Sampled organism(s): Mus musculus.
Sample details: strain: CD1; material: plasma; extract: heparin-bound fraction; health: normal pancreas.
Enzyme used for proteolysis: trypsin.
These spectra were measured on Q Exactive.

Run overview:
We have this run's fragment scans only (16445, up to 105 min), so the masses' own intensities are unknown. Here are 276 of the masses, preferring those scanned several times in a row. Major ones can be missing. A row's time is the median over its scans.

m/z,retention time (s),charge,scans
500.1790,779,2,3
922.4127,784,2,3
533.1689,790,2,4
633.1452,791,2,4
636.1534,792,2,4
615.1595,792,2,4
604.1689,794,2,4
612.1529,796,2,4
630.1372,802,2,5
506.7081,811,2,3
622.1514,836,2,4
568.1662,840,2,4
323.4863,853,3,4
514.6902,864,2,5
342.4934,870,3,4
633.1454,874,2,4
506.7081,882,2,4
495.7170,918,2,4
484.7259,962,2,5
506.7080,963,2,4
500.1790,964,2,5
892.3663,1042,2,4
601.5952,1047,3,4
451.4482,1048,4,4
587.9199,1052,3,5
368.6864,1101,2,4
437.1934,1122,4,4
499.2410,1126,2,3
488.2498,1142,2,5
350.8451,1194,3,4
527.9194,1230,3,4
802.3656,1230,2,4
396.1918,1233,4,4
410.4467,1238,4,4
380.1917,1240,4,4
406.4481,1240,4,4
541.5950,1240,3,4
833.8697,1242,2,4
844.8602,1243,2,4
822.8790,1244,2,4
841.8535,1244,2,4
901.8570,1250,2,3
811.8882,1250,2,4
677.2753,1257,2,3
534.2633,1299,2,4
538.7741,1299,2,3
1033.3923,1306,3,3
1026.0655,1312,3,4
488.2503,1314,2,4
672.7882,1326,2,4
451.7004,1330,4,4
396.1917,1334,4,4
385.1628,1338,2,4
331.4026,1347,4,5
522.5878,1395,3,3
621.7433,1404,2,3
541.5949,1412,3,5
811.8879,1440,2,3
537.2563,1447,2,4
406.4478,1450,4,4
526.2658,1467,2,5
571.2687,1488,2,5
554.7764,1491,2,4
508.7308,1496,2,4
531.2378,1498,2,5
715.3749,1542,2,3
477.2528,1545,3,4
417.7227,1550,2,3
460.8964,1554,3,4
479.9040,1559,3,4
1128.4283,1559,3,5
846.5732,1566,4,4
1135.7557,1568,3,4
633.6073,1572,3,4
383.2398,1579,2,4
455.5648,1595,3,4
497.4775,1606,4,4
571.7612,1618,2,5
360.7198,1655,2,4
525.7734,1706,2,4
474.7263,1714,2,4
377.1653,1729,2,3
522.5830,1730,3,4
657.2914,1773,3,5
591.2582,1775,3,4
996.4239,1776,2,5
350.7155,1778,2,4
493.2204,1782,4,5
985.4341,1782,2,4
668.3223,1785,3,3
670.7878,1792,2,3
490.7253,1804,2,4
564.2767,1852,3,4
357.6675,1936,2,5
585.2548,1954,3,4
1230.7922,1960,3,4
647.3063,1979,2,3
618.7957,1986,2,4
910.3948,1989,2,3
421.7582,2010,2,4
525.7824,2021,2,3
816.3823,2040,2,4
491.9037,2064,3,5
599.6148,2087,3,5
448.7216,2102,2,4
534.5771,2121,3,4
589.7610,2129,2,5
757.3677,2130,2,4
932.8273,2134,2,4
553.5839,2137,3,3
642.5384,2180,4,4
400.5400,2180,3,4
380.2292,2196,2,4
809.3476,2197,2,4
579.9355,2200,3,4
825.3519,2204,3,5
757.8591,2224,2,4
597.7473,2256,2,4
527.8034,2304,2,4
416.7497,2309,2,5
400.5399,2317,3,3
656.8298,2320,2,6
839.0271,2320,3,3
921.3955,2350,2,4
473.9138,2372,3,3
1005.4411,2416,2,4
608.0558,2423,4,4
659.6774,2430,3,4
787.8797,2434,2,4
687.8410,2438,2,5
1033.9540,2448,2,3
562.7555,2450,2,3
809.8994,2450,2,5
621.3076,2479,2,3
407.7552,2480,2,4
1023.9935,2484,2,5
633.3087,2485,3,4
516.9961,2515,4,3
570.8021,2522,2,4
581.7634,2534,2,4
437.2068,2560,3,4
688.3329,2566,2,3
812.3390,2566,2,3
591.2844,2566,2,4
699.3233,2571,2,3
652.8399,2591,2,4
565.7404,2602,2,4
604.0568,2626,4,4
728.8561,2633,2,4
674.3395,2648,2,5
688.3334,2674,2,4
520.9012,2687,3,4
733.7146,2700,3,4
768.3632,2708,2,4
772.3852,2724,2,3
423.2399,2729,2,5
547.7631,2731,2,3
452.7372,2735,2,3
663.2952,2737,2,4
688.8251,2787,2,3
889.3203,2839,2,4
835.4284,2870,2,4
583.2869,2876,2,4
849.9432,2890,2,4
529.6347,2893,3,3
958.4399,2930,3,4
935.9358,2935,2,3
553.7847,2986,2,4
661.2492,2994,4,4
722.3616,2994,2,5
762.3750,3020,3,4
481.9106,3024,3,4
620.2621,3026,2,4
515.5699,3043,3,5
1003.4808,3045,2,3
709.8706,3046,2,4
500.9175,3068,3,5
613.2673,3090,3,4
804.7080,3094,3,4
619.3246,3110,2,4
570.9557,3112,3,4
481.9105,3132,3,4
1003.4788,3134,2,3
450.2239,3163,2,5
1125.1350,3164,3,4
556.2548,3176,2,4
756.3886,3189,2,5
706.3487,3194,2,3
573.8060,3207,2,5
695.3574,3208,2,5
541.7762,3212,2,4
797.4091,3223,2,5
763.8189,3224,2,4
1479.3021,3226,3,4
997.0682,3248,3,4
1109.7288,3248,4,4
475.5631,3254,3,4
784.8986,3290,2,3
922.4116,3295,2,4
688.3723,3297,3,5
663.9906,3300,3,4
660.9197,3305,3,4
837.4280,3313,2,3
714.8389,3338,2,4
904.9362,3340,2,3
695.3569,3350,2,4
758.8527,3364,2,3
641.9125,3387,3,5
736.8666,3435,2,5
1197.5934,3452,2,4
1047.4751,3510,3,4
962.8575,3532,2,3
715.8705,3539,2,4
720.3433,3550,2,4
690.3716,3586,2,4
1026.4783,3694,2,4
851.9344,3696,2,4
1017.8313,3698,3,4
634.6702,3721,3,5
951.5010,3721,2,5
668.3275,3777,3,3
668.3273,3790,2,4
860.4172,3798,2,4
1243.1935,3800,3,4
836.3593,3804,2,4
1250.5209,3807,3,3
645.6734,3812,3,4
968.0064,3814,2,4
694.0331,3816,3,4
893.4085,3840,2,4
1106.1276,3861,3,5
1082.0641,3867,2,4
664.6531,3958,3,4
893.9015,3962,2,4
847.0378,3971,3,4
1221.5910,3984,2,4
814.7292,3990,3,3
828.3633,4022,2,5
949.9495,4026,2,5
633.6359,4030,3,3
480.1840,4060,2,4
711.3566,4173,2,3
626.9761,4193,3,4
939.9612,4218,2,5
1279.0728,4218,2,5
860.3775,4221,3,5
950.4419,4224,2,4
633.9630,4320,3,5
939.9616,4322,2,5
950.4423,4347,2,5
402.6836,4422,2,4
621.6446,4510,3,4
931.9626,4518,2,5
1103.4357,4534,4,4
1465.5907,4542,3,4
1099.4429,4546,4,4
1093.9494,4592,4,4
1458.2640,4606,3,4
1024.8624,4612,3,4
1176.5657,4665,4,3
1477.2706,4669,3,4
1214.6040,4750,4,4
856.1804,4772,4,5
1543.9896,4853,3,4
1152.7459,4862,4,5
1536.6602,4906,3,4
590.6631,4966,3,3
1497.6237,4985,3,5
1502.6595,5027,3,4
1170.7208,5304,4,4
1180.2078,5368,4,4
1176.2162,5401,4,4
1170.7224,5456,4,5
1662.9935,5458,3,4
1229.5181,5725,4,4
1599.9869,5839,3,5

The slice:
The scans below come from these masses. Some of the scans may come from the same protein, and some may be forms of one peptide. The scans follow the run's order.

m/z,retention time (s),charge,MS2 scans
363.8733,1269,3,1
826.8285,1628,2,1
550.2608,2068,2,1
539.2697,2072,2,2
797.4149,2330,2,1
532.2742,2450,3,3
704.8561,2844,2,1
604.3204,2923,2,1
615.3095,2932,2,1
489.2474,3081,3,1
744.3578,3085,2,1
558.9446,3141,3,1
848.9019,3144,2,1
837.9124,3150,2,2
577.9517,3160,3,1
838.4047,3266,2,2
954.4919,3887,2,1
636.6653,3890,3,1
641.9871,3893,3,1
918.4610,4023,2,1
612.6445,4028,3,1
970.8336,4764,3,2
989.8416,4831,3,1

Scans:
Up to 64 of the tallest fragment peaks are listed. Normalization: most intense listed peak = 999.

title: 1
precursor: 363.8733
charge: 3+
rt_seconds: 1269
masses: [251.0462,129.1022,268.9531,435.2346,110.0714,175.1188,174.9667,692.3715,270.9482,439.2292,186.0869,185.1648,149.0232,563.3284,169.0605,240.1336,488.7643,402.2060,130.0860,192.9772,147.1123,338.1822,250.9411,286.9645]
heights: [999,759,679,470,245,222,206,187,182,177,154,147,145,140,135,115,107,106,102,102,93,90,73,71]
Plausible peptides:
#1 IVGQEKPYR (confidence 99%)
From: Leukocyte cell-derived chemotaxin-2 (Lect2, O88803)
Matched peaks: 175.1188 (y_1), 185.1648 (a_2), 338.1822 (y_2), 402.2060 (y_6-NH3 2+), 435.2346 (y_3), 439.2292 (y_7 2+), 488.7643 (y_8 2+), 563.3284 (y_4), 692.3715 (y_5)

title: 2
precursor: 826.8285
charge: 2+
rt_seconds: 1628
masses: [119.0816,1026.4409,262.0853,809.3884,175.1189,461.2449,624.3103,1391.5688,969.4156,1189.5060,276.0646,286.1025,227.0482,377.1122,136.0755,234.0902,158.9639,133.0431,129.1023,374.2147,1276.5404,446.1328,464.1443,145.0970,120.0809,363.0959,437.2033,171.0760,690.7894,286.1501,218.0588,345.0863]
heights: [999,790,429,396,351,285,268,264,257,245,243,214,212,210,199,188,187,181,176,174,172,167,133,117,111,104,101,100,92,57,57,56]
Plausible peptides:
#1 TC[Carbamidomethyl]DSYGC[Carbamidomethyl]GQYSAQR (confidence 99%)
From: Leukocyte cell-derived chemotaxin-2 (Lect2, O88803)
Matched peaks: 133.0431 (immonium C(cam)), 136.0755 (immonium Y), 175.1189 (y_1), 218.0588 (internal GC[Carbamidomethyl]), 234.0902 (a_2), 262.0853 (b_2), 276.0646 (internal C[Carbamidomethyl]D), 286.1501 (y_2-NH3), 345.0863 (internal C[Carbamidomethyl]DS-H2O), 363.0959 (internal C[Carbamidomethyl]DS), 374.2147 (y_3), 377.1122 (b_3), 446.1328 (b_4-H2O), 461.2449 (y_4), 464.1443 (b_4), 624.3103 (y_5), 809.3884 (y_7), 969.4156 (y_8), 1026.4409 (y_9), 1189.5060 (y_10), 1276.5404 (y_11), 1391.5688 (y_12)

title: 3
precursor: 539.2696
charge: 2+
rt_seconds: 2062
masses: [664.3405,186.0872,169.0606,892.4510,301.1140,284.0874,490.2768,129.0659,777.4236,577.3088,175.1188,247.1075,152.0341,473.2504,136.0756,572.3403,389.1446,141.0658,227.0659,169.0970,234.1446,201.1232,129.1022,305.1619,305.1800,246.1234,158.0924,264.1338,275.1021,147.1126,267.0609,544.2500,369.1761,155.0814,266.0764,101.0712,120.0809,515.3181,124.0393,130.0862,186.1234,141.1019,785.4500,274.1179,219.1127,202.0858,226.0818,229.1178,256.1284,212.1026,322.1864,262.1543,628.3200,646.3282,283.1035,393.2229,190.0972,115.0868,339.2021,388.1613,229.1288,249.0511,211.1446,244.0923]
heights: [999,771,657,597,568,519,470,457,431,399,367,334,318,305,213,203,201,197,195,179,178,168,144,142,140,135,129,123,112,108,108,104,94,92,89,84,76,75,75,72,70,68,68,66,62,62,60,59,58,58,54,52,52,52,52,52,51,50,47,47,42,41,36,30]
Plausible peptides:
#1 GQDLSSPAFR (confidence 99%)
From: Thrombospondin-1 (Thbs1, P35441)
Matched peaks: 101.0712 (immonium Q), 120.0809 (immonium F), 141.1019 (internal PA-CO), 158.0924 (a_2), 169.0606 (b_2-NH3), 169.0970 (internal PA), 175.1188 (y_1), 186.0872 (b_2), 201.1232 (internal LS), 219.1127 (internal AF), 229.1178 (internal DL), 244.0923 (internal QD), 256.1284 (internal SPA), 283.1035 (b_3-H2O), 284.0874 (b_3-NH3), 301.1140 (b_3), 305.1619 (y_2-NH3), 322.1864 (y_2), 393.2229 (y_3), 473.2504 (y_4-NH3), 490.2768 (y_4), 577.3088 (y_5), 646.3282 (y_6-H2O), 664.3405 (y_6), 777.4236 (y_7), 892.4510 (y_8)
Probably mixed in: QYNVGPLASK/2 at m/z 538.79, with 147.1126 (y_1), 234.1446 (y_2), 305.1800 (y_3), 515.3181 (y_5), 572.3403 (y_6), 785.4500 (y_8)

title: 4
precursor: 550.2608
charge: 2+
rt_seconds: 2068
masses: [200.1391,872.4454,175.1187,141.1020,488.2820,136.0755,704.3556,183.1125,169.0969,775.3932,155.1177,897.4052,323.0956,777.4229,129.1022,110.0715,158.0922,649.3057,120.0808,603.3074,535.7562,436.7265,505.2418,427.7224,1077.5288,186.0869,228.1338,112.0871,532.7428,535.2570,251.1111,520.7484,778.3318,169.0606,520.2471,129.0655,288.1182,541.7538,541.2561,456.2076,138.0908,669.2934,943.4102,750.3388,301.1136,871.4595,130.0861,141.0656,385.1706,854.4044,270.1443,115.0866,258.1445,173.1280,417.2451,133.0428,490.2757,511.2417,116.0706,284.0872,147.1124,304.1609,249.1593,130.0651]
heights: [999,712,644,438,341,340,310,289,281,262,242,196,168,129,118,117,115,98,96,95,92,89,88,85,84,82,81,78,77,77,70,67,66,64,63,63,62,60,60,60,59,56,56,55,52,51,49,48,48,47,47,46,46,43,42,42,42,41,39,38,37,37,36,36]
Against scan 3, the neutral mass is about 21.98 Da heavier. The peaks in common include scan 3's b_2, y_1, y_4 and y_7. Moved by the same mass: that scan's b_3 to 323.0956.
Plausible peptides:
#1 GQDLSSPAFR and a sodium ion in place of a proton (+21.982 Da), position not fixed by the fragments (confidence 90%)
From: Thrombospondin-1 (Thbs1, P35441)
Matched peaks: 112.0871 (immonium R-NH3), 120.0808 (immonium F), 158.0922 (a_2), 169.0606 (b_2-NH3), 175.1187 (y_1), 186.0869 (b_2), 323.0956 (b_3), 490.2757 (y_4), 541.2561 (p-H2O 2+), 541.7538 (p-H2O 2+ isotope), 750.3388 (a_8), 777.4229 (y_7), 778.3318 (b_8), 897.4052 (y_8-NH3)

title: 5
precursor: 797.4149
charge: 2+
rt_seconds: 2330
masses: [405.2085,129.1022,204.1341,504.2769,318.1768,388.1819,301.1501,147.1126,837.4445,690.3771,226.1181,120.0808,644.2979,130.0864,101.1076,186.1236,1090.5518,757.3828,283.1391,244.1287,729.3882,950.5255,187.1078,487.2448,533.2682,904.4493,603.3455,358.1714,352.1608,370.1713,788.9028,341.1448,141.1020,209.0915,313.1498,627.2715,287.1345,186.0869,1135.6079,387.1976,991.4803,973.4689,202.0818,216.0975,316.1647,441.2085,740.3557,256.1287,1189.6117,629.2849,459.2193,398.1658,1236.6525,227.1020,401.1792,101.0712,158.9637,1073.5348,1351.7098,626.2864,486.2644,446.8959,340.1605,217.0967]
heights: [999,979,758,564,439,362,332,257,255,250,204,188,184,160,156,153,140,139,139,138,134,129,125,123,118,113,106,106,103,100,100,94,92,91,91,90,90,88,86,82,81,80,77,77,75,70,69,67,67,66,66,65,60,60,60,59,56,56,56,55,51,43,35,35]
Plausible peptides:
#1 KDNTGQIFSVVSNGK (confidence 99%)
From: Thrombospondin-1 (Thbs1, P35441)
Matched peaks: 101.0712 (immonium Q), 101.1076 (a_1), 120.0808 (immonium F), 129.1022 (y_1-H2O), 130.0864 (y_1-NH3), 147.1126 (y_1), 186.0869 (internal GQ), 186.1236 (y_2-H2O), 187.1078 (y_2-NH3), 202.0818 (internal SN), 204.1341 (y_2), 216.0975 (internal NT), 226.1181 (b_2-H2O), 227.1020 (b_2-NH3), 244.1287 (b_2), 287.1345 (internal TGQ), 301.1501 (y_3-NH3), 318.1768 (y_3), 340.1605 (b_3-H2O), 341.1448 (b_3-NH3), 358.1714 (b_3), 387.1976 (y_4-H2O), 388.1819 (y_4-NH3), 401.1792 (internal NTGQ), 405.2085 (y_4), 441.2085 (b_4-H2O), 459.2193 (b_4), 486.2644 (y_5-H2O), 504.2769 (y_5), 603.3455 (y_6), 626.2864 (b_6-H2O), 627.2715 (b_6-NH3), 644.2979 (b_6), 690.3771 (y_7), 729.3882 (a_7), 740.3557 (b_7-NH3), 757.3828 (b_7), 788.9028 (p-NH3 2+), 837.4445 (y_8), 904.4493 (b_8), 950.5255 (y_9), 973.4689 (b_9-H2O), 991.4803 (b_9), 1090.5518 (b_10), 1135.6079 (y_11), 1189.6117 (b_11), 1236.6525 (y_12)

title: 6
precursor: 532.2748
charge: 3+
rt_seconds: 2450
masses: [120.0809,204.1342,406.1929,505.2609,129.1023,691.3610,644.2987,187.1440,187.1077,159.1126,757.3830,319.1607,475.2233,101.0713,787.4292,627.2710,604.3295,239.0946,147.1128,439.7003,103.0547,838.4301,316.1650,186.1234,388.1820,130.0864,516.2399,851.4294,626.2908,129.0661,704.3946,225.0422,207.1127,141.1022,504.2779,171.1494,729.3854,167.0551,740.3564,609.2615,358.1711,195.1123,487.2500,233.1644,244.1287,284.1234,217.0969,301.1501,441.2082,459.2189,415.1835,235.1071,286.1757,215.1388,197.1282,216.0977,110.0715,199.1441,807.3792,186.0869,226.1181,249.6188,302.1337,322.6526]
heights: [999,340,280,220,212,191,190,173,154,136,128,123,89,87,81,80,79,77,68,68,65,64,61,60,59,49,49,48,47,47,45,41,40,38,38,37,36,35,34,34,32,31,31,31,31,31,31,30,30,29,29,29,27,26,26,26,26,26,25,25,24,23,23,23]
Compared with scan 5, the neutral mass is about 0.99 Da heavier. Shared peaks include scan 5's b_2, b_3, b_4, b_6, b_7, y_1 and y_2. Shifted by that mass: scan 5's y_3 to 319.1607, y_4 to 406.1929, y_5 to 505.2609, y_6 to 604.3295, y_7 to 691.3610.
Plausible peptides:
#1 KDNTGQIFSVVSN[Deamidated]GK (confidence 99%)
From: Thrombospondin-1 (Thbs1, P35441)
Matched peaks: 101.0713 (immonium Q), 120.0809 (immonium F), 129.1023 (y_1-H2O), 130.0864 (y_1-NH3), 147.1128 (y_1), 171.1494 (internal VV-CO), 186.0869 (internal GQ), 186.1234 (y_2-H2O), 187.1077 (y_2-NH3), 199.1441 (internal VV), 204.1342 (y_2), 207.1127 (internal FS-CO), 216.0977 (internal NT), 217.0969 (internal FS-H2O), 226.1181 (b_2-H2O), 235.1071 (internal FS), 244.1287 (b_2), 249.6188 (b_5-H2O 2+), 286.1757 (internal SVV), 301.1501 (y_3-H2O), 302.1337 (y_3-NH3), 319.1607 (y_3), 322.6526 (b_6 2+), 358.1711 (b_3), 388.1820 (y_4-H2O), 406.1929 (y_4), 441.2082 (b_4-H2O), 459.2189 (b_4), 487.2500 (y_5-H2O), 505.2609 (y_5), 516.2399 (b_5), 604.3295 (y_6), 626.2908 (b_6-H2O), 627.2710 (b_6-NH3), 644.2987 (b_6), 691.3610 (y_7), 729.3854 (a_7), 740.3564 (b_7-NH3), 757.3830 (b_7), 838.4301 (y_8)

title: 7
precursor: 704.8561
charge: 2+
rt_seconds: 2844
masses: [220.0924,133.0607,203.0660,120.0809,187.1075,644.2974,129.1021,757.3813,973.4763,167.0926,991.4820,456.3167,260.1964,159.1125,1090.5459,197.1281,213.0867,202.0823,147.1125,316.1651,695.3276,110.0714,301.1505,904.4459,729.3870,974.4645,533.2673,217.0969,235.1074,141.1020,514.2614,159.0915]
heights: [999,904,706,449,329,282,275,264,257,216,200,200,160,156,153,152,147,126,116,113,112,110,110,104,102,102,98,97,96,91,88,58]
Against scan 5, the neutral mass is about 185.12 Da lighter. The peaks in common include that scan's b_6, b_7, b_8, b_9 and b_10. Shifted by that mass: scan 5's y_3 to 133.0607 (y_1 here), y_4 to 220.0924 (y_2 here).
Plausible peptides:
#1 KDNTGQIFSVVSN (confidence 99%)
From: Thrombospondin-1 (Thbs1, P35441)
Matched peaks: 120.0809 (immonium F), 133.0607 (y_1), 159.1125 (internal SV-CO), 187.1075 (internal SV), 202.0823 (y_2-H2O), 203.0660 (y_2-NH3), 217.0969 (internal FS-H2O), 220.0924 (y_2), 235.1074 (internal FS), 301.1505 (y_3-H2O), 644.2974 (b_6), 729.3870 (a_7), 757.3813 (b_7), 904.4459 (b_8), 973.4763 (b_9-H2O), 974.4645 (b_9-NH3), 991.4820 (b_9), 1090.5459 (b_10)

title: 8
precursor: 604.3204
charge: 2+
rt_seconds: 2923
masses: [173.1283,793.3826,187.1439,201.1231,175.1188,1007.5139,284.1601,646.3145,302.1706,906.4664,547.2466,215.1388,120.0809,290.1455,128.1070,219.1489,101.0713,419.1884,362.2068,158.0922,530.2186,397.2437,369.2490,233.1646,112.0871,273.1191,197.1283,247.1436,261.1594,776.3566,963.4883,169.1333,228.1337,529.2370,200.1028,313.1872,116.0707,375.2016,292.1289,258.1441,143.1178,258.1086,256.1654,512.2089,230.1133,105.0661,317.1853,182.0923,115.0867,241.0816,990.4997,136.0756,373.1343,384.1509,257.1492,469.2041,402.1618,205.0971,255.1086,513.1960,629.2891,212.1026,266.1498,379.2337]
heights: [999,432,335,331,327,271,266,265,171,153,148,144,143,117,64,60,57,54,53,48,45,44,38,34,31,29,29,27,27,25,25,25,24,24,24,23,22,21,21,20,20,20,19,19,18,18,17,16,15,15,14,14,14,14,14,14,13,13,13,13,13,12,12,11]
Plausible peptides:
#1 SITLFVQEDR (confidence 99%)
From: Thrombospondin-1 (Thbs1, P35441)
Matched peaks: 101.0713 (immonium Q), 112.0871 (immonium R-NH3), 120.0809 (immonium F), 158.0922 (y_1-NH3), 173.1283 (a_2), 175.1188 (y_1), 187.1439 (internal IT-CO), 197.1283 (internal IT-H2O), 201.1231 (b_2), 215.1388 (internal IT), 219.1489 (internal FV-CO), 228.1337 (internal VQ), 230.1133 (internal QE-CO), 233.1646 (internal LF-CO), 247.1436 (internal FV), 258.1086 (internal QE), 261.1594 (internal LF), 273.1191 (y_2-NH3), 284.1601 (b_3-H2O), 290.1455 (y_2), 302.1706 (b_3), 362.2068 (internal TLF), 373.1343 (internal QED), 375.2016 (internal FVQ), 397.2437 (b_4-H2O), 402.1618 (y_3-NH3), 419.1884 (y_3), 529.2370 (y_4-H2O), 530.2186 (y_4-NH3), 547.2466 (y_4), 629.2891 (y_5-NH3), 646.3145 (y_5), 776.3566 (y_6-NH3), 793.3826 (y_6), 906.4664 (y_7), 1007.5139 (y_8)

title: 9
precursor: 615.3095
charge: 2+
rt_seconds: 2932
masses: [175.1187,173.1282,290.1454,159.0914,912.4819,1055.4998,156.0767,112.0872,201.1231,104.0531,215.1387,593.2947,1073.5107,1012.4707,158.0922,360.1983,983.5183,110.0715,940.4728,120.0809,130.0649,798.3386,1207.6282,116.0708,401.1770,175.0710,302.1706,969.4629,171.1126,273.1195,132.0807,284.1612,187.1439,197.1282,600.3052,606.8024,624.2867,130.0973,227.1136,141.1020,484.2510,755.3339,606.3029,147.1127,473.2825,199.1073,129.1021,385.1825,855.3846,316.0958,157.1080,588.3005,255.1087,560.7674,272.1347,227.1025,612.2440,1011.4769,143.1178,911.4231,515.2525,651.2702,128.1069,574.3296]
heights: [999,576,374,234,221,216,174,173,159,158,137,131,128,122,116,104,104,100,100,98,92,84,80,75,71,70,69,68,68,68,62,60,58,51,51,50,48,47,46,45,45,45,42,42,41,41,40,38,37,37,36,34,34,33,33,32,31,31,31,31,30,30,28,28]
Plausible peptides:
#1 SITLFVQEDR with a sodium ion in place of a proton (+21.982 Da); the site is not settled (confidence 30%)
#2 another sequence or form (confidence 70%)
From: Thrombospondin-1 (Thbs1, P35441), if the peptide is right
Matched peaks: 112.0872 (immonium R-NH3), 120.0809 (immonium F), 157.1080 (y_1-H2O), 158.0922 (y_1-NH3), 173.1282 (a_2), 175.1187 (y_1), 187.1439 (internal IT-CO), 197.1282 (internal IT-H2O), 201.1231 (b_2), 215.1387 (internal IT), 272.1347 (y_2-H2O), 273.1195 (y_2-NH3), 284.1612 (b_3-H2O), 290.1454 (y_2), 302.1706 (b_3), 515.2525 (y_8 2+), 606.3029 (p-H2O 2+), 606.8024 (p-NH3 2+), 651.2702 (y_5-NH3), 798.3386 (y_6-NH3), 911.4231 (y_7-NH3), 912.4819 (a_8), 940.4728 (b_8), 1011.4769 (y_8-H2O), 1012.4707 (y_8-NH3), 1055.4998 (b_9)

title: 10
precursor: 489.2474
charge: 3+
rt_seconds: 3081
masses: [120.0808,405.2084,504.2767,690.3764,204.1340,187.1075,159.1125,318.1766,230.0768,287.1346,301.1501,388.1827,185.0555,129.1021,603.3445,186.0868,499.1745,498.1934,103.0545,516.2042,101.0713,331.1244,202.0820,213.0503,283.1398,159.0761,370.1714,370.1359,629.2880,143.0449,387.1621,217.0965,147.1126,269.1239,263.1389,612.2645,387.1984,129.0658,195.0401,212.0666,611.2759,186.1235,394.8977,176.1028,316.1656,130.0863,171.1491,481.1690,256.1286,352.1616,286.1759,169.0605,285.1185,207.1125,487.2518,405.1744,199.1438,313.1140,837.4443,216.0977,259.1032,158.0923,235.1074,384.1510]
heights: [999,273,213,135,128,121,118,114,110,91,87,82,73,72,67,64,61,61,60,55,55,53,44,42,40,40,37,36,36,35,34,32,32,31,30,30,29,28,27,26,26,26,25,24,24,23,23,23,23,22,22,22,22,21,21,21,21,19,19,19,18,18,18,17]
Compared with scan 5, this peptide measures about 128.09 Da lighter. The peaks in common include that scan's y_1, y_2, y_3, y_4, y_5, y_6, y_7 and y_8. Moved by the same mass: scan 5's b_3 to 230.0768 (b_2 here), b_4 to 331.1244 (b_3 here), b_6 to 516.2042 (b_5 here), b_7 to 629.2880 (b_6 here).
Plausible peptides:
#1 DNTGQIFSVVSNGK (confidence 99%)
From: Thrombospondin-1 (Thbs1, P35441)
Matched peaks: 101.0713 (immonium Q), 120.0808 (immonium F), 129.1021 (y_1-H2O), 130.0863 (y_1-NH3), 147.1126 (y_1), 158.0923 (internal GQ-CO), 159.0761 (internal TG), 171.1491 (internal VV-CO), 186.0868 (internal GQ), 186.1235 (y_2-H2O), 187.1075 (y_2-NH3), 199.1438 (internal VV), 202.0820 (a_2), 204.1340 (y_2), 207.1125 (internal FS-CO), 212.0666 (b_2-H2O), 213.0503 (b_2-NH3), 216.0977 (internal NT), 217.0965 (internal FS-H2O), 230.0768 (b_2), 235.1074 (internal FS), 259.1032 (internal SNG), 269.1239 (internal TGQ-H2O), 286.1759 (internal SVV), 287.1346 (internal TGQ), 301.1501 (y_3-NH3), 313.1140 (b_3-H2O), 318.1766 (y_3), 331.1244 (b_3), 370.1359 (b_4-H2O), 387.1984 (y_4-H2O), 388.1827 (y_4-NH3), 405.2084 (y_4), 487.2518 (y_5-NH3), 498.1934 (b_5-H2O), 499.1745 (b_5-NH3), 504.2767 (y_5), 516.2042 (b_5), 603.3445 (y_6), 611.2759 (b_6-H2O), 612.2645 (b_6-NH3), 629.2880 (b_6), 690.3764 (y_7), 837.4443 (y_8)

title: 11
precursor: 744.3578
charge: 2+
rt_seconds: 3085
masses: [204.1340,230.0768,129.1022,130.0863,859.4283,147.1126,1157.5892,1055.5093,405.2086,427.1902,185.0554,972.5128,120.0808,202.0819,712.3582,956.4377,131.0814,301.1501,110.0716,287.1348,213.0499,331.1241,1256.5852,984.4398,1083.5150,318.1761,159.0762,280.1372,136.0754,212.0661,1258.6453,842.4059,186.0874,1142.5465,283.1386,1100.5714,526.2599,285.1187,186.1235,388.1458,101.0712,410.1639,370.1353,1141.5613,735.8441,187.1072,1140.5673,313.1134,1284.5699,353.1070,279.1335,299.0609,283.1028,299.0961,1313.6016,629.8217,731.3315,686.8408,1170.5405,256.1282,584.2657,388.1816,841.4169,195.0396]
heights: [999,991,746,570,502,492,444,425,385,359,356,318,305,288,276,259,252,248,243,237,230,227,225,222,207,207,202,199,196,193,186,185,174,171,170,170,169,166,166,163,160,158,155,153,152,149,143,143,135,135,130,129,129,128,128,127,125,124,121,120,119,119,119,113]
Plausible peptides: unknown

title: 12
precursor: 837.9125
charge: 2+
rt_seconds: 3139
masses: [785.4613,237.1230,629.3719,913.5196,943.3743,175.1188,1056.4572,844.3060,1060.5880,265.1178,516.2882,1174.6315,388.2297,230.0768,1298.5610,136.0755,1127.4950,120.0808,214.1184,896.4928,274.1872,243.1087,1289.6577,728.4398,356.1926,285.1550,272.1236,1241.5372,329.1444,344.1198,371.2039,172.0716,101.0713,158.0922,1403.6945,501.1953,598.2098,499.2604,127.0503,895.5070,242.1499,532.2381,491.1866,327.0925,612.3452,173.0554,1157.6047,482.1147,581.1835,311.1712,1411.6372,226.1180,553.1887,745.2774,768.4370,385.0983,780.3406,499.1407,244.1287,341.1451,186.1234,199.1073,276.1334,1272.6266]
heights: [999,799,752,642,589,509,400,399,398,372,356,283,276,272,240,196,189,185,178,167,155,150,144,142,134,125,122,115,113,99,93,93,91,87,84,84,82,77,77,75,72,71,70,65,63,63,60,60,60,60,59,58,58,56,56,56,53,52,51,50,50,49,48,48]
Plausible peptides:
#1 GDVNDNFQGVLQNVR (confidence 99%)
From: Thrombospondin-1 (Thbs1, P35441)
Matched peaks: 101.0713 (immonium Q), 120.0808 (immonium F), 158.0922 (y_1-NH3), 173.0554 (b_2), 175.1188 (y_1), 186.1234 (internal VN-CO), 214.1184 (internal VN), 230.0768 (internal ND), 242.1499 (internal LQ), 243.1087 (internal QN), 244.1287 (a_3), 272.1236 (b_3), 274.1872 (y_2), 276.1334 (internal FQ), 285.1550 (internal QGV), 329.1444 (internal DVN), 344.1198 (internal NDN), 356.1926 (internal LQN), 371.2039 (y_3-NH3), 388.2297 (y_3), 491.1866 (internal NDNF), 499.2604 (y_4-NH3), 501.1953 (b_5), 516.2882 (y_4), 598.2098 (b_6-NH3), 612.3452 (y_5-NH3), 629.3719 (y_5), 728.4398 (y_6), 745.2774 (b_7-NH3), 768.4370 (y_7-NH3), 785.4613 (y_7), 896.4928 (y_8-NH3), 913.5196 (y_8), 1060.5880 (y_9), 1157.6047 (y_10-NH3), 1174.6315 (y_10), 1272.6266 (y_11-NH3), 1289.6577 (y_11), 1403.6945 (y_12)

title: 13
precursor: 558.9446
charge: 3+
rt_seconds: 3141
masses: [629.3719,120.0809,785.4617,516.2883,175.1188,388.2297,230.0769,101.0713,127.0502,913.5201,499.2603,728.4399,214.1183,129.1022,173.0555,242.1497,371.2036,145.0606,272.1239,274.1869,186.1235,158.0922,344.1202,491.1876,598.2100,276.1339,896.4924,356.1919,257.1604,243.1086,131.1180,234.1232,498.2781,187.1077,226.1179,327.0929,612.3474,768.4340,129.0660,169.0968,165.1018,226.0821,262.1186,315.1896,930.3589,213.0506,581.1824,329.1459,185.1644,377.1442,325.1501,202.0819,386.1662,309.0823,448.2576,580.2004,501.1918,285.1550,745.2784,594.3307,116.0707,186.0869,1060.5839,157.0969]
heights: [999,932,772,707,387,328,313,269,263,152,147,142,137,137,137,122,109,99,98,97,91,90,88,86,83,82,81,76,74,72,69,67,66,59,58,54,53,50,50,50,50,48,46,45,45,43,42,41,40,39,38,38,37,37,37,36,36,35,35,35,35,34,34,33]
The same neutral mass as scan 12, in a different charge state and at about the same time. Shared peaks include that scan's y_2, y_3, y_4, y_5, y_6, y_7, y_8 and y_9.
Plausible peptides:
#1 GDVNDNFQGVLQNVR (confidence 99%)
From: Thrombospondin-1 (Thbs1, P35441)
Matched peaks: 101.0713 (immonium Q), 120.0809 (immonium F), 129.1022 (internal GV-CO), 145.0606 (a_2), 157.0969 (internal GV), 158.0922 (y_1-NH3), 173.0555 (b_2), 175.1188 (y_1), 186.0869 (internal QG), 186.1235 (internal VN-CO), 202.0819 (internal ND-CO), 214.1183 (internal VN), 230.0769 (internal ND), 234.1232 (internal NF-CO), 242.1497 (internal LQ), 243.1086 (internal QN), 257.1604 (y_2-NH3), 262.1186 (internal NF), 272.1239 (b_3), 274.1869 (y_2), 276.1339 (internal FQ), 285.1550 (internal QGV), 315.1896 (y_5 2+), 329.1459 (internal DVN), 344.1202 (internal NDN), 356.1919 (internal LQN), 371.2036 (y_3-NH3), 377.1442 (internal DNF), 386.1662 (b_4), 388.2297 (y_3), 491.1876 (internal NDNF), 498.2781 (y_4-H2O), 499.2603 (y_4-NH3), 501.1918 (b_5), 516.2883 (y_4), 598.2100 (b_6-NH3), 612.3474 (y_5-NH3), 629.3719 (y_5), 728.4399 (y_6), 745.2784 (b_7-NH3), 768.4340 (y_7-NH3), 785.4617 (y_7), 896.4924 (y_8-NH3), 913.5201 (y_8), 930.3589 (b_9-NH3), 1060.5839 (y_9)

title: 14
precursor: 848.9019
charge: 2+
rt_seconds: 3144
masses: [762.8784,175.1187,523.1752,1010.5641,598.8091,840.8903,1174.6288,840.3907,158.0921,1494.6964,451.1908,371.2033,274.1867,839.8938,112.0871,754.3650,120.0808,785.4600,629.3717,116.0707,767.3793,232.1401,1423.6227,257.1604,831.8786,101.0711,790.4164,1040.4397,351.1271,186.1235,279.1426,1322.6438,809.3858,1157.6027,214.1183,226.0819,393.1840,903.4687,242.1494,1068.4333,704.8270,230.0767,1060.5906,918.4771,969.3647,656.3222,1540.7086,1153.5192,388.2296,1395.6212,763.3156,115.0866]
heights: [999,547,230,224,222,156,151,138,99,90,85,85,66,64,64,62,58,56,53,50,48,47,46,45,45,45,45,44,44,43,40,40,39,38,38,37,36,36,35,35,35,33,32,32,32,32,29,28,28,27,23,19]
Plausible peptides: none found

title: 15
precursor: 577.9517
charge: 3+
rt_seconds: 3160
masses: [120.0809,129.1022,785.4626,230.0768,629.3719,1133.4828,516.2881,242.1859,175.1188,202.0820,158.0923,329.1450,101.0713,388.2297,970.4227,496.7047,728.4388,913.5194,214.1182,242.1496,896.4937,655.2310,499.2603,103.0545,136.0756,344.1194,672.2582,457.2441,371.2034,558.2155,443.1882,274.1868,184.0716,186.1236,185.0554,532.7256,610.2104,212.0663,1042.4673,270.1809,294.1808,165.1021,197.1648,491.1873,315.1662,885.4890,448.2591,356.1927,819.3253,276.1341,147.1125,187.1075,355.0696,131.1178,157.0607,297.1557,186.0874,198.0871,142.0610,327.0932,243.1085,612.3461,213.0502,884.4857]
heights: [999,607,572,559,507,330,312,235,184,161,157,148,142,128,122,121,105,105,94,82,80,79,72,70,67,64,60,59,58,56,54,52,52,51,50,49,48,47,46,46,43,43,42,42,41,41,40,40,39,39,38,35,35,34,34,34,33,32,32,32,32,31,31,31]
Against scan 13, the neutral mass is about 57.02 Da heavier. The peaks in common include scan 13's y_1, y_2, y_3, y_4, y_5, y_6, y_7 and y_8. Moved by the same mass: scan 13's b_2 to 230.0768, b_3 to 329.1450, b_4 to 443.1882, b_5 to 558.2155.
Plausible peptides:
#1 [Carbamidomethyl]-GDVNDNFQGVLQNVR (confidence 70%)
#2 another sequence or form (confidence 30%)
From: Thrombospondin-1 (Thbs1, P35441), if the peptide is right
Matched peaks: 101.0713 (immonium Q), 120.0809 (immonium F), 158.0923 (y_1-NH3), 175.1188 (y_1), 186.0874 (internal QG), 186.1236 (internal VN-CO), 202.0820 (a_2), 212.0663 (b_2-H2O), 214.1182 (internal VN), 230.0768 (b_2), 242.1496 (internal LQ), 243.1085 (internal QN), 270.1809 (internal GVL), 274.1868 (y_2), 276.1341 (internal FQ), 329.1450 (b_3), 344.1194 (internal NDN), 356.1927 (internal LQN), 371.2034 (y_3-NH3), 388.2297 (y_3), 443.1882 (b_4), 491.1873 (internal NDNF), 499.2603 (y_4-NH3), 516.2881 (y_4), 558.2155 (b_5), 612.3461 (y_5-NH3), 629.3719 (y_5), 655.2310 (b_6-NH3), 672.2582 (b_6), 728.4388 (y_6), 785.4626 (y_7), 819.3253 (b_7), 896.4937 (y_8-NH3), 913.5194 (y_8)

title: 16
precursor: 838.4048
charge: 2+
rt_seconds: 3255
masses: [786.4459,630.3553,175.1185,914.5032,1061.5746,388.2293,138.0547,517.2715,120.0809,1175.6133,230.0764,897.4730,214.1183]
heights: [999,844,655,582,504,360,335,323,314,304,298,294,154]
Against scan 13, the neutral mass is about 0.98 Da heavier. Shared peaks include that scan's y_1 and y_3. Shifted by that mass: that scan's y_4 to 517.2715, y_5 to 630.3553, y_7 to 786.4459, y_8 to 914.5032, y_9 to 1061.5746.
Plausible peptides:
#1 GDVNDNFQGVLQ[Deamidated]NVR (confidence 90%)
#2 GDVNDNFQGVLQN[Deamidated]VR (confidence 5%)
The site of the modification is ambiguous.
From: Thrombospondin-1 (Thbs1, P35441)
Matched peaks under the best match: 120.0809 (immonium F), 175.1185 (y_1), 214.1183 (internal VN), 230.0764 (internal ND), 388.2293 (y_3), 517.2715 (y_4), 630.3553 (y_5), 786.4459 (y_7), 897.4730 (y_8-NH3), 914.5032 (y_8), 1061.5746 (y_9), 1175.6133 (y_10)

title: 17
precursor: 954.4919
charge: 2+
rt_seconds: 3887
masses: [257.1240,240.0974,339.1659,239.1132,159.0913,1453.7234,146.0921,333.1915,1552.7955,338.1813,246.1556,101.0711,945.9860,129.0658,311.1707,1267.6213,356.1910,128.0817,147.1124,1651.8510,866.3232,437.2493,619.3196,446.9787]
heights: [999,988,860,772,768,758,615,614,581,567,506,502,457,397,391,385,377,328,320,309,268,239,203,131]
Plausible peptides:
#1 QQVVSVEEALLATGQWK with a sodium ion in place of a proton (+21.982 Da); the site is not settled (confidence 40%)
#2 another sequence or form (confidence 60%)
From: Thrombospondin-1 (Thbs1, P35441), if the peptide is right
Matched peaks: 101.0711 (a_1), 147.1124 (y_1), 159.0913 (immonium W), 239.1132 (b_2-H2O), 240.0974 (b_2-NH3), 257.1240 (b_2), 333.1915 (y_2), 338.1813 (b_3-H2O), 339.1659 (b_3-NH3), 356.1910 (b_3), 437.2493 (b_4-H2O), 619.3196 (y_5), 945.9860 (p-NH3 2+), 1267.6213 (y_11), 1453.7234 (y_13), 1552.7955 (y_14), 1651.8510 (y_15)

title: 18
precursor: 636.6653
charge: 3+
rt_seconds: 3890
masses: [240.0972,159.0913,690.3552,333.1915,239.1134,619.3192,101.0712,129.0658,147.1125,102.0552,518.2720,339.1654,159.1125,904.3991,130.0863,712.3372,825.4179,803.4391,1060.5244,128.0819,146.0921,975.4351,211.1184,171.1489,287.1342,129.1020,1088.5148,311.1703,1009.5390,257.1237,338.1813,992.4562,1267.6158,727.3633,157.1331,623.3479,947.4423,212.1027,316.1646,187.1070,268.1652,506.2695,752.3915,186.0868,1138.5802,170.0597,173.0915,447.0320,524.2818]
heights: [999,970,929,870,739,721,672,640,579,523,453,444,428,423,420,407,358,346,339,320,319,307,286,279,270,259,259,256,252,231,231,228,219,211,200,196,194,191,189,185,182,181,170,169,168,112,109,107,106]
Plausible peptides:
#1 QQVVSVEEALLATGQWK with a sodium ion in place of a proton (+21.982 Da); the site is not settled (confidence 90%)
From: Thrombospondin-1 (Thbs1, P35441)
Matched peaks: 101.0712 (a_1), 102.0552 (immonium E), 129.1020 (y_1-H2O), 130.0863 (y_1-NH3), 147.1125 (y_1), 159.0913 (immonium W), 159.1125 (internal VS-CO), 173.0915 (internal AT), 186.0868 (internal GQ), 187.1070 (internal VS), 239.1134 (b_2-H2O), 240.0972 (b_2-NH3), 257.1237 (b_2), 287.1342 (internal TGQ), 316.1646 (y_2-NH3), 333.1915 (y_2), 338.1813 (b_3-H2O), 339.1654 (b_3-NH3), 518.2720 (y_4), 524.2818 (b_5-H2O), 619.3192 (y_5), 623.3479 (b_6-H2O), 690.3552 (y_6), 727.3633 (y_13 2+), 752.3915 (b_7-H2O), 803.4391 (y_7), 904.3991 (b_8-NH3), 975.4351 (b_9-NH3), 992.4562 (b_9), 1088.5148 (b_10-NH3), 1138.5802 (y_10), 1267.6158 (y_11)

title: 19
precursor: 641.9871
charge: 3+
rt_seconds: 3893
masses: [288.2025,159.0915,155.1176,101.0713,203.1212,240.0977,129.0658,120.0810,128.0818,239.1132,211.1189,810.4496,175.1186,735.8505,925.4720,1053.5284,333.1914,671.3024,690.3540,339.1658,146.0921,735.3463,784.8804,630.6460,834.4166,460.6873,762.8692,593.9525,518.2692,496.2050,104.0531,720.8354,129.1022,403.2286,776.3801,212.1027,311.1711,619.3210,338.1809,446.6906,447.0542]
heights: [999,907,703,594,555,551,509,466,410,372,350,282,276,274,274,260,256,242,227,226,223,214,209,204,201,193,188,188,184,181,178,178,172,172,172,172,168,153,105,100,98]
Plausible peptides:
#1 QQVVSVEEALLATGQWK with a calcium ion in place of two protons (+37.947 Da); the site is not settled (confidence 40%)
#2 another sequence or form (confidence 60%)
From: Thrombospondin-1 (Thbs1, P35441), if the peptide is right
Matched peaks: 101.0713 (a_1), 129.1022 (y_1-H2O), 159.0915 (immonium W), 239.1132 (b_2-H2O), 240.0977 (b_2-NH3), 333.1914 (y_2), 338.1809 (b_3-H2O), 339.1658 (b_3-NH3), 518.2692 (y_4), 619.3210 (y_5), 690.3540 (y_6), 735.3463 (y_13 2+), 735.8505 (y_13 2+ isotope), 784.8804 (y_14 2+), 834.4166 (y_15 2+)

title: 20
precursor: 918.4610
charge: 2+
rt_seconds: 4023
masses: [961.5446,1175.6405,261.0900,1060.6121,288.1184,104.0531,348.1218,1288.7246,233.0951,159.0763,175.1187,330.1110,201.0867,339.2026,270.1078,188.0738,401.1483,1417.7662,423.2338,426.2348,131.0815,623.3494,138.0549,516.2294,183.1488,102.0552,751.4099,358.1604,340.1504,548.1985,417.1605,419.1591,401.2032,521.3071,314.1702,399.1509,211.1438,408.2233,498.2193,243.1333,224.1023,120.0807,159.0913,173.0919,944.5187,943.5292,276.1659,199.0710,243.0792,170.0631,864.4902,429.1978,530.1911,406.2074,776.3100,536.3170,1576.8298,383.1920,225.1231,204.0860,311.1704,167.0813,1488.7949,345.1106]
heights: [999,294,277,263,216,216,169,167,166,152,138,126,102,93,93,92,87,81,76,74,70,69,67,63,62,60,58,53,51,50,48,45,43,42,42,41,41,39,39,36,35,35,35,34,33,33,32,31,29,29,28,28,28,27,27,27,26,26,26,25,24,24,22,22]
Plausible peptides:
#1 MESAELDVPIQSIFTR (confidence 99%)
From: Thrombospondin-1 (Thbs1, P35441)
Matched peaks: 102.0552 (immonium E), 104.0531 (immonium M), 120.0807 (immonium F), 131.0815 (internal SA-CO), 159.0763 (internal SA), 173.0919 (internal AE-CO), 175.1187 (y_1), 183.1488 (internal PI-CO), 201.0867 (internal AE), 211.1438 (internal PI), 225.1231 (internal EL-H2O), 233.0951 (a_2), 243.0792 (b_2-H2O), 243.1333 (internal EL), 261.0900 (b_2), 270.1078 (internal ESA-H2O), 276.1659 (y_2), 288.1184 (internal ESA), 314.1702 (internal AEL), 330.1110 (b_3-H2O), 339.2026 (internal PIQ), 340.1504 (internal ELD-H2O), 348.1218 (b_3), 358.1604 (internal ELD), 401.1483 (b_4-H2O), 401.2032 (internal SAEL), 406.2074 (y_3-NH3), 417.1605 (internal ESAE), 419.1591 (b_4), 423.2338 (y_3), 426.2348 (internal PIQS), 429.1978 (internal AELD), 530.1911 (b_5-H2O), 536.3170 (y_4), 548.1985 (b_5), 623.3494 (y_5), 751.4099 (y_6), 776.3100 (b_7), 864.4902 (y_7), 943.5292 (y_8-H2O), 944.5187 (y_8-NH3), 961.5446 (y_8), 1060.6121 (y_9), 1175.6405 (y_10), 1288.7246 (y_11), 1417.7662 (y_12), 1488.7949 (y_13)

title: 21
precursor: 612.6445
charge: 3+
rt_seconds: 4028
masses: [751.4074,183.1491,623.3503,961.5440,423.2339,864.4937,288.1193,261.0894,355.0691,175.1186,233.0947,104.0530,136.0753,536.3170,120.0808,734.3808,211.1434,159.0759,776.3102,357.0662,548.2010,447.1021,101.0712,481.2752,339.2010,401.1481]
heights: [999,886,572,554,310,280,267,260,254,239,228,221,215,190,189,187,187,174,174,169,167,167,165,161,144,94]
The same neutral mass as scan 20, at another charge and at about the same time. Shared peaks include that scan's b_7, y_1, y_3, y_4, y_5, y_6, y_7 and y_8.
Plausible peptides:
#1 MESAELDVPIQSIFTR (confidence 99%)
From: Thrombospondin-1 (Thbs1, P35441)
Matched peaks: 101.0712 (immonium Q), 104.0530 (immonium M), 120.0808 (immonium F), 159.0759 (internal SA), 175.1186 (y_1), 183.1491 (internal PI-CO), 211.1434 (internal PI), 233.0947 (a_2), 261.0894 (b_2), 288.1193 (internal ESA), 339.2010 (internal PIQ), 401.1481 (b_4-H2O), 423.2339 (y_3), 481.2752 (y_8 2+), 536.3170 (y_4), 548.2010 (b_5), 623.3503 (y_5), 734.3808 (y_6-NH3), 751.4074 (y_6), 776.3102 (b_7), 864.4937 (y_7), 961.5440 (y_8)

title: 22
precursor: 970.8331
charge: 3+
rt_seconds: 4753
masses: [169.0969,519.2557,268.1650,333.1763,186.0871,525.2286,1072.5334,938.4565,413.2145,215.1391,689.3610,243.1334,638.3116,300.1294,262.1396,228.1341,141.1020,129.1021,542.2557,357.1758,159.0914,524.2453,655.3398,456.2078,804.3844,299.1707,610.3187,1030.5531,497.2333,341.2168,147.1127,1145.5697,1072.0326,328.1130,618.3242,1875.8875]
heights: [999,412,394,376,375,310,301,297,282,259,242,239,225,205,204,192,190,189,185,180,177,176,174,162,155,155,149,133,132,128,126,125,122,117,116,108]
Plausible peptides:
#1 IENANLIPAVPDDKFQDLLDAVWADK (confidence 99%)
From: Thrombospondin-1 (Thbs1, P35441)
Matched peaks: 129.1021 (y_1-H2O), 141.1020 (internal PA-CO), 147.1127 (y_1), 159.0914 (immonium W), 169.0969 (internal PA), 186.0871 (internal NA), 215.1391 (a_2), 228.1341 (internal NL), 243.1334 (b_2), 262.1396 (y_2), 268.1650 (internal PAV), 299.1707 (internal ANL), 300.1294 (internal NAN), 328.1130 (internal PDD), 333.1763 (y_3), 341.2168 (internal NLI), 357.1758 (b_3), 413.2145 (internal NANL), 456.2078 (internal PDDK), 519.2557 (y_4), 524.2453 (b_5-H2O), 525.2286 (b_5-NH3), 542.2557 (b_5), 618.3242 (y_5), 638.3116 (b_6-NH3), 655.3398 (b_6), 689.3610 (y_6), 804.3844 (y_7), 938.4565 (y_16 2+), 1030.5531 (y_9), 1072.0326 (y_19 2+), 1072.5334 (y_19 2+ isotope)

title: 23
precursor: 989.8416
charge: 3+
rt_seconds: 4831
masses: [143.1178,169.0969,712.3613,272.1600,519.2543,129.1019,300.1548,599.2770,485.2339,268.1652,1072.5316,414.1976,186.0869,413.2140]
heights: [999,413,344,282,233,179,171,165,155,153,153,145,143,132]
Plausible peptides:
#1 [Carbamidomethyl]-IENANLIPAVPDDKFQDLLDAVWADK (confidence 40%)
#2 another sequence or form (confidence 60%)
From: Thrombospondin-1 (Thbs1, P35441), if the peptide is right
Matched peaks: 129.1019 (y_1-H2O), 143.1178 (a_1), 169.0969 (internal PA), 186.0869 (internal NA), 268.1652 (internal PAV), 272.1600 (a_2), 300.1548 (b_2), 413.2140 (internal NANL), 414.1976 (b_3), 485.2339 (b_4), 519.2543 (y_4), 599.2770 (b_5), 712.3613 (b_6)

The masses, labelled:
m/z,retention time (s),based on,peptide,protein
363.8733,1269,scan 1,IVGQEKPYR,Lect2
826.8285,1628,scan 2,TC[Carbamidomethyl]DSYGC[Carbamidomethyl]GQYSAQR,Lect2
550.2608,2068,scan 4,"GQDLSSPAFR, carrying a sodium ion in place of a proton (+21.982 Da) at an undetermined site",Thbs1
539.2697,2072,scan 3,GQDLSSPAFR,Thbs1
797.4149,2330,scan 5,KDNTGQIFSVVSNGK,Thbs1
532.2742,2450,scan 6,KDNTGQIFSVVSN[Deamidated]GK,Thbs1
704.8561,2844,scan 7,KDNTGQIFSVVSN,Thbs1
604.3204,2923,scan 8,SITLFVQEDR,Thbs1
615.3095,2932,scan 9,SITLFVQEDR + a sodium ion in place of a proton (+21.982 Da) (site open) (only a guess),"Thbs1, if the peptide is right"
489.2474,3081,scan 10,DNTGQIFSVVSNGK,Thbs1
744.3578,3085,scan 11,no label,-
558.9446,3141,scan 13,GDVNDNFQGVLQNVR,Thbs1
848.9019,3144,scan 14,no label,-
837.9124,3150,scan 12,GDVNDNFQGVLQNVR,Thbs1
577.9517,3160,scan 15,[Carbamidomethyl]-GDVNDNFQGVLQNVR (uncertain),"Thbs1, if the peptide is right"
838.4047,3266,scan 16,GDVNDNFQGVLQ[Deamidated]NVR (site uncertain),Thbs1
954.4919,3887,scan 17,"QQVVSVEEALLATGQWK and a sodium ion in place of a proton (+21.982 Da), position not fixed by the fragments (only a guess)","Thbs1, if the peptide is right"
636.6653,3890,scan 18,QQVVSVEEALLATGQWK with a sodium ion in place of a proton (+21.982 Da) (unlocalised),Thbs1
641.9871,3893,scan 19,"QQVVSVEEALLATGQWK and a calcium ion in place of two protons (+37.947 Da), position not fixed by the fragments (only a guess)","Thbs1, if the peptide is right"
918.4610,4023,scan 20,MESAELDVPIQSIFTR,Thbs1
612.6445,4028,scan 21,MESAELDVPIQSIFTR,Thbs1
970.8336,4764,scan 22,IENANLIPAVPDDKFQDLLDAVWADK,Thbs1
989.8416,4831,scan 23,[Carbamidomethyl]-IENANLIPAVPDDKFQDLLDAVWADK (only a guess),"Thbs1, if the peptide is right"

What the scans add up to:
- Scans 1 and 2: 2 peptides of Leukocyte cell-derived chemotaxin-2 (Lect2, O88803). These scans cover residues 35-48 and 74-82 of its 151 residues.
- Scans 3, 4, 5, 6, 7, 8, 10, 12, 13, 16, 18, 20, 21 and 22: 9 peptides of Thrombospondin-1 (Thbs1, P35441). These scans cover residues 51-86, 110-124, 138-164, 174-189 and 202-216 of its 1170 residues. Scans 9, 15, 17, 19 and 23 may belong here too.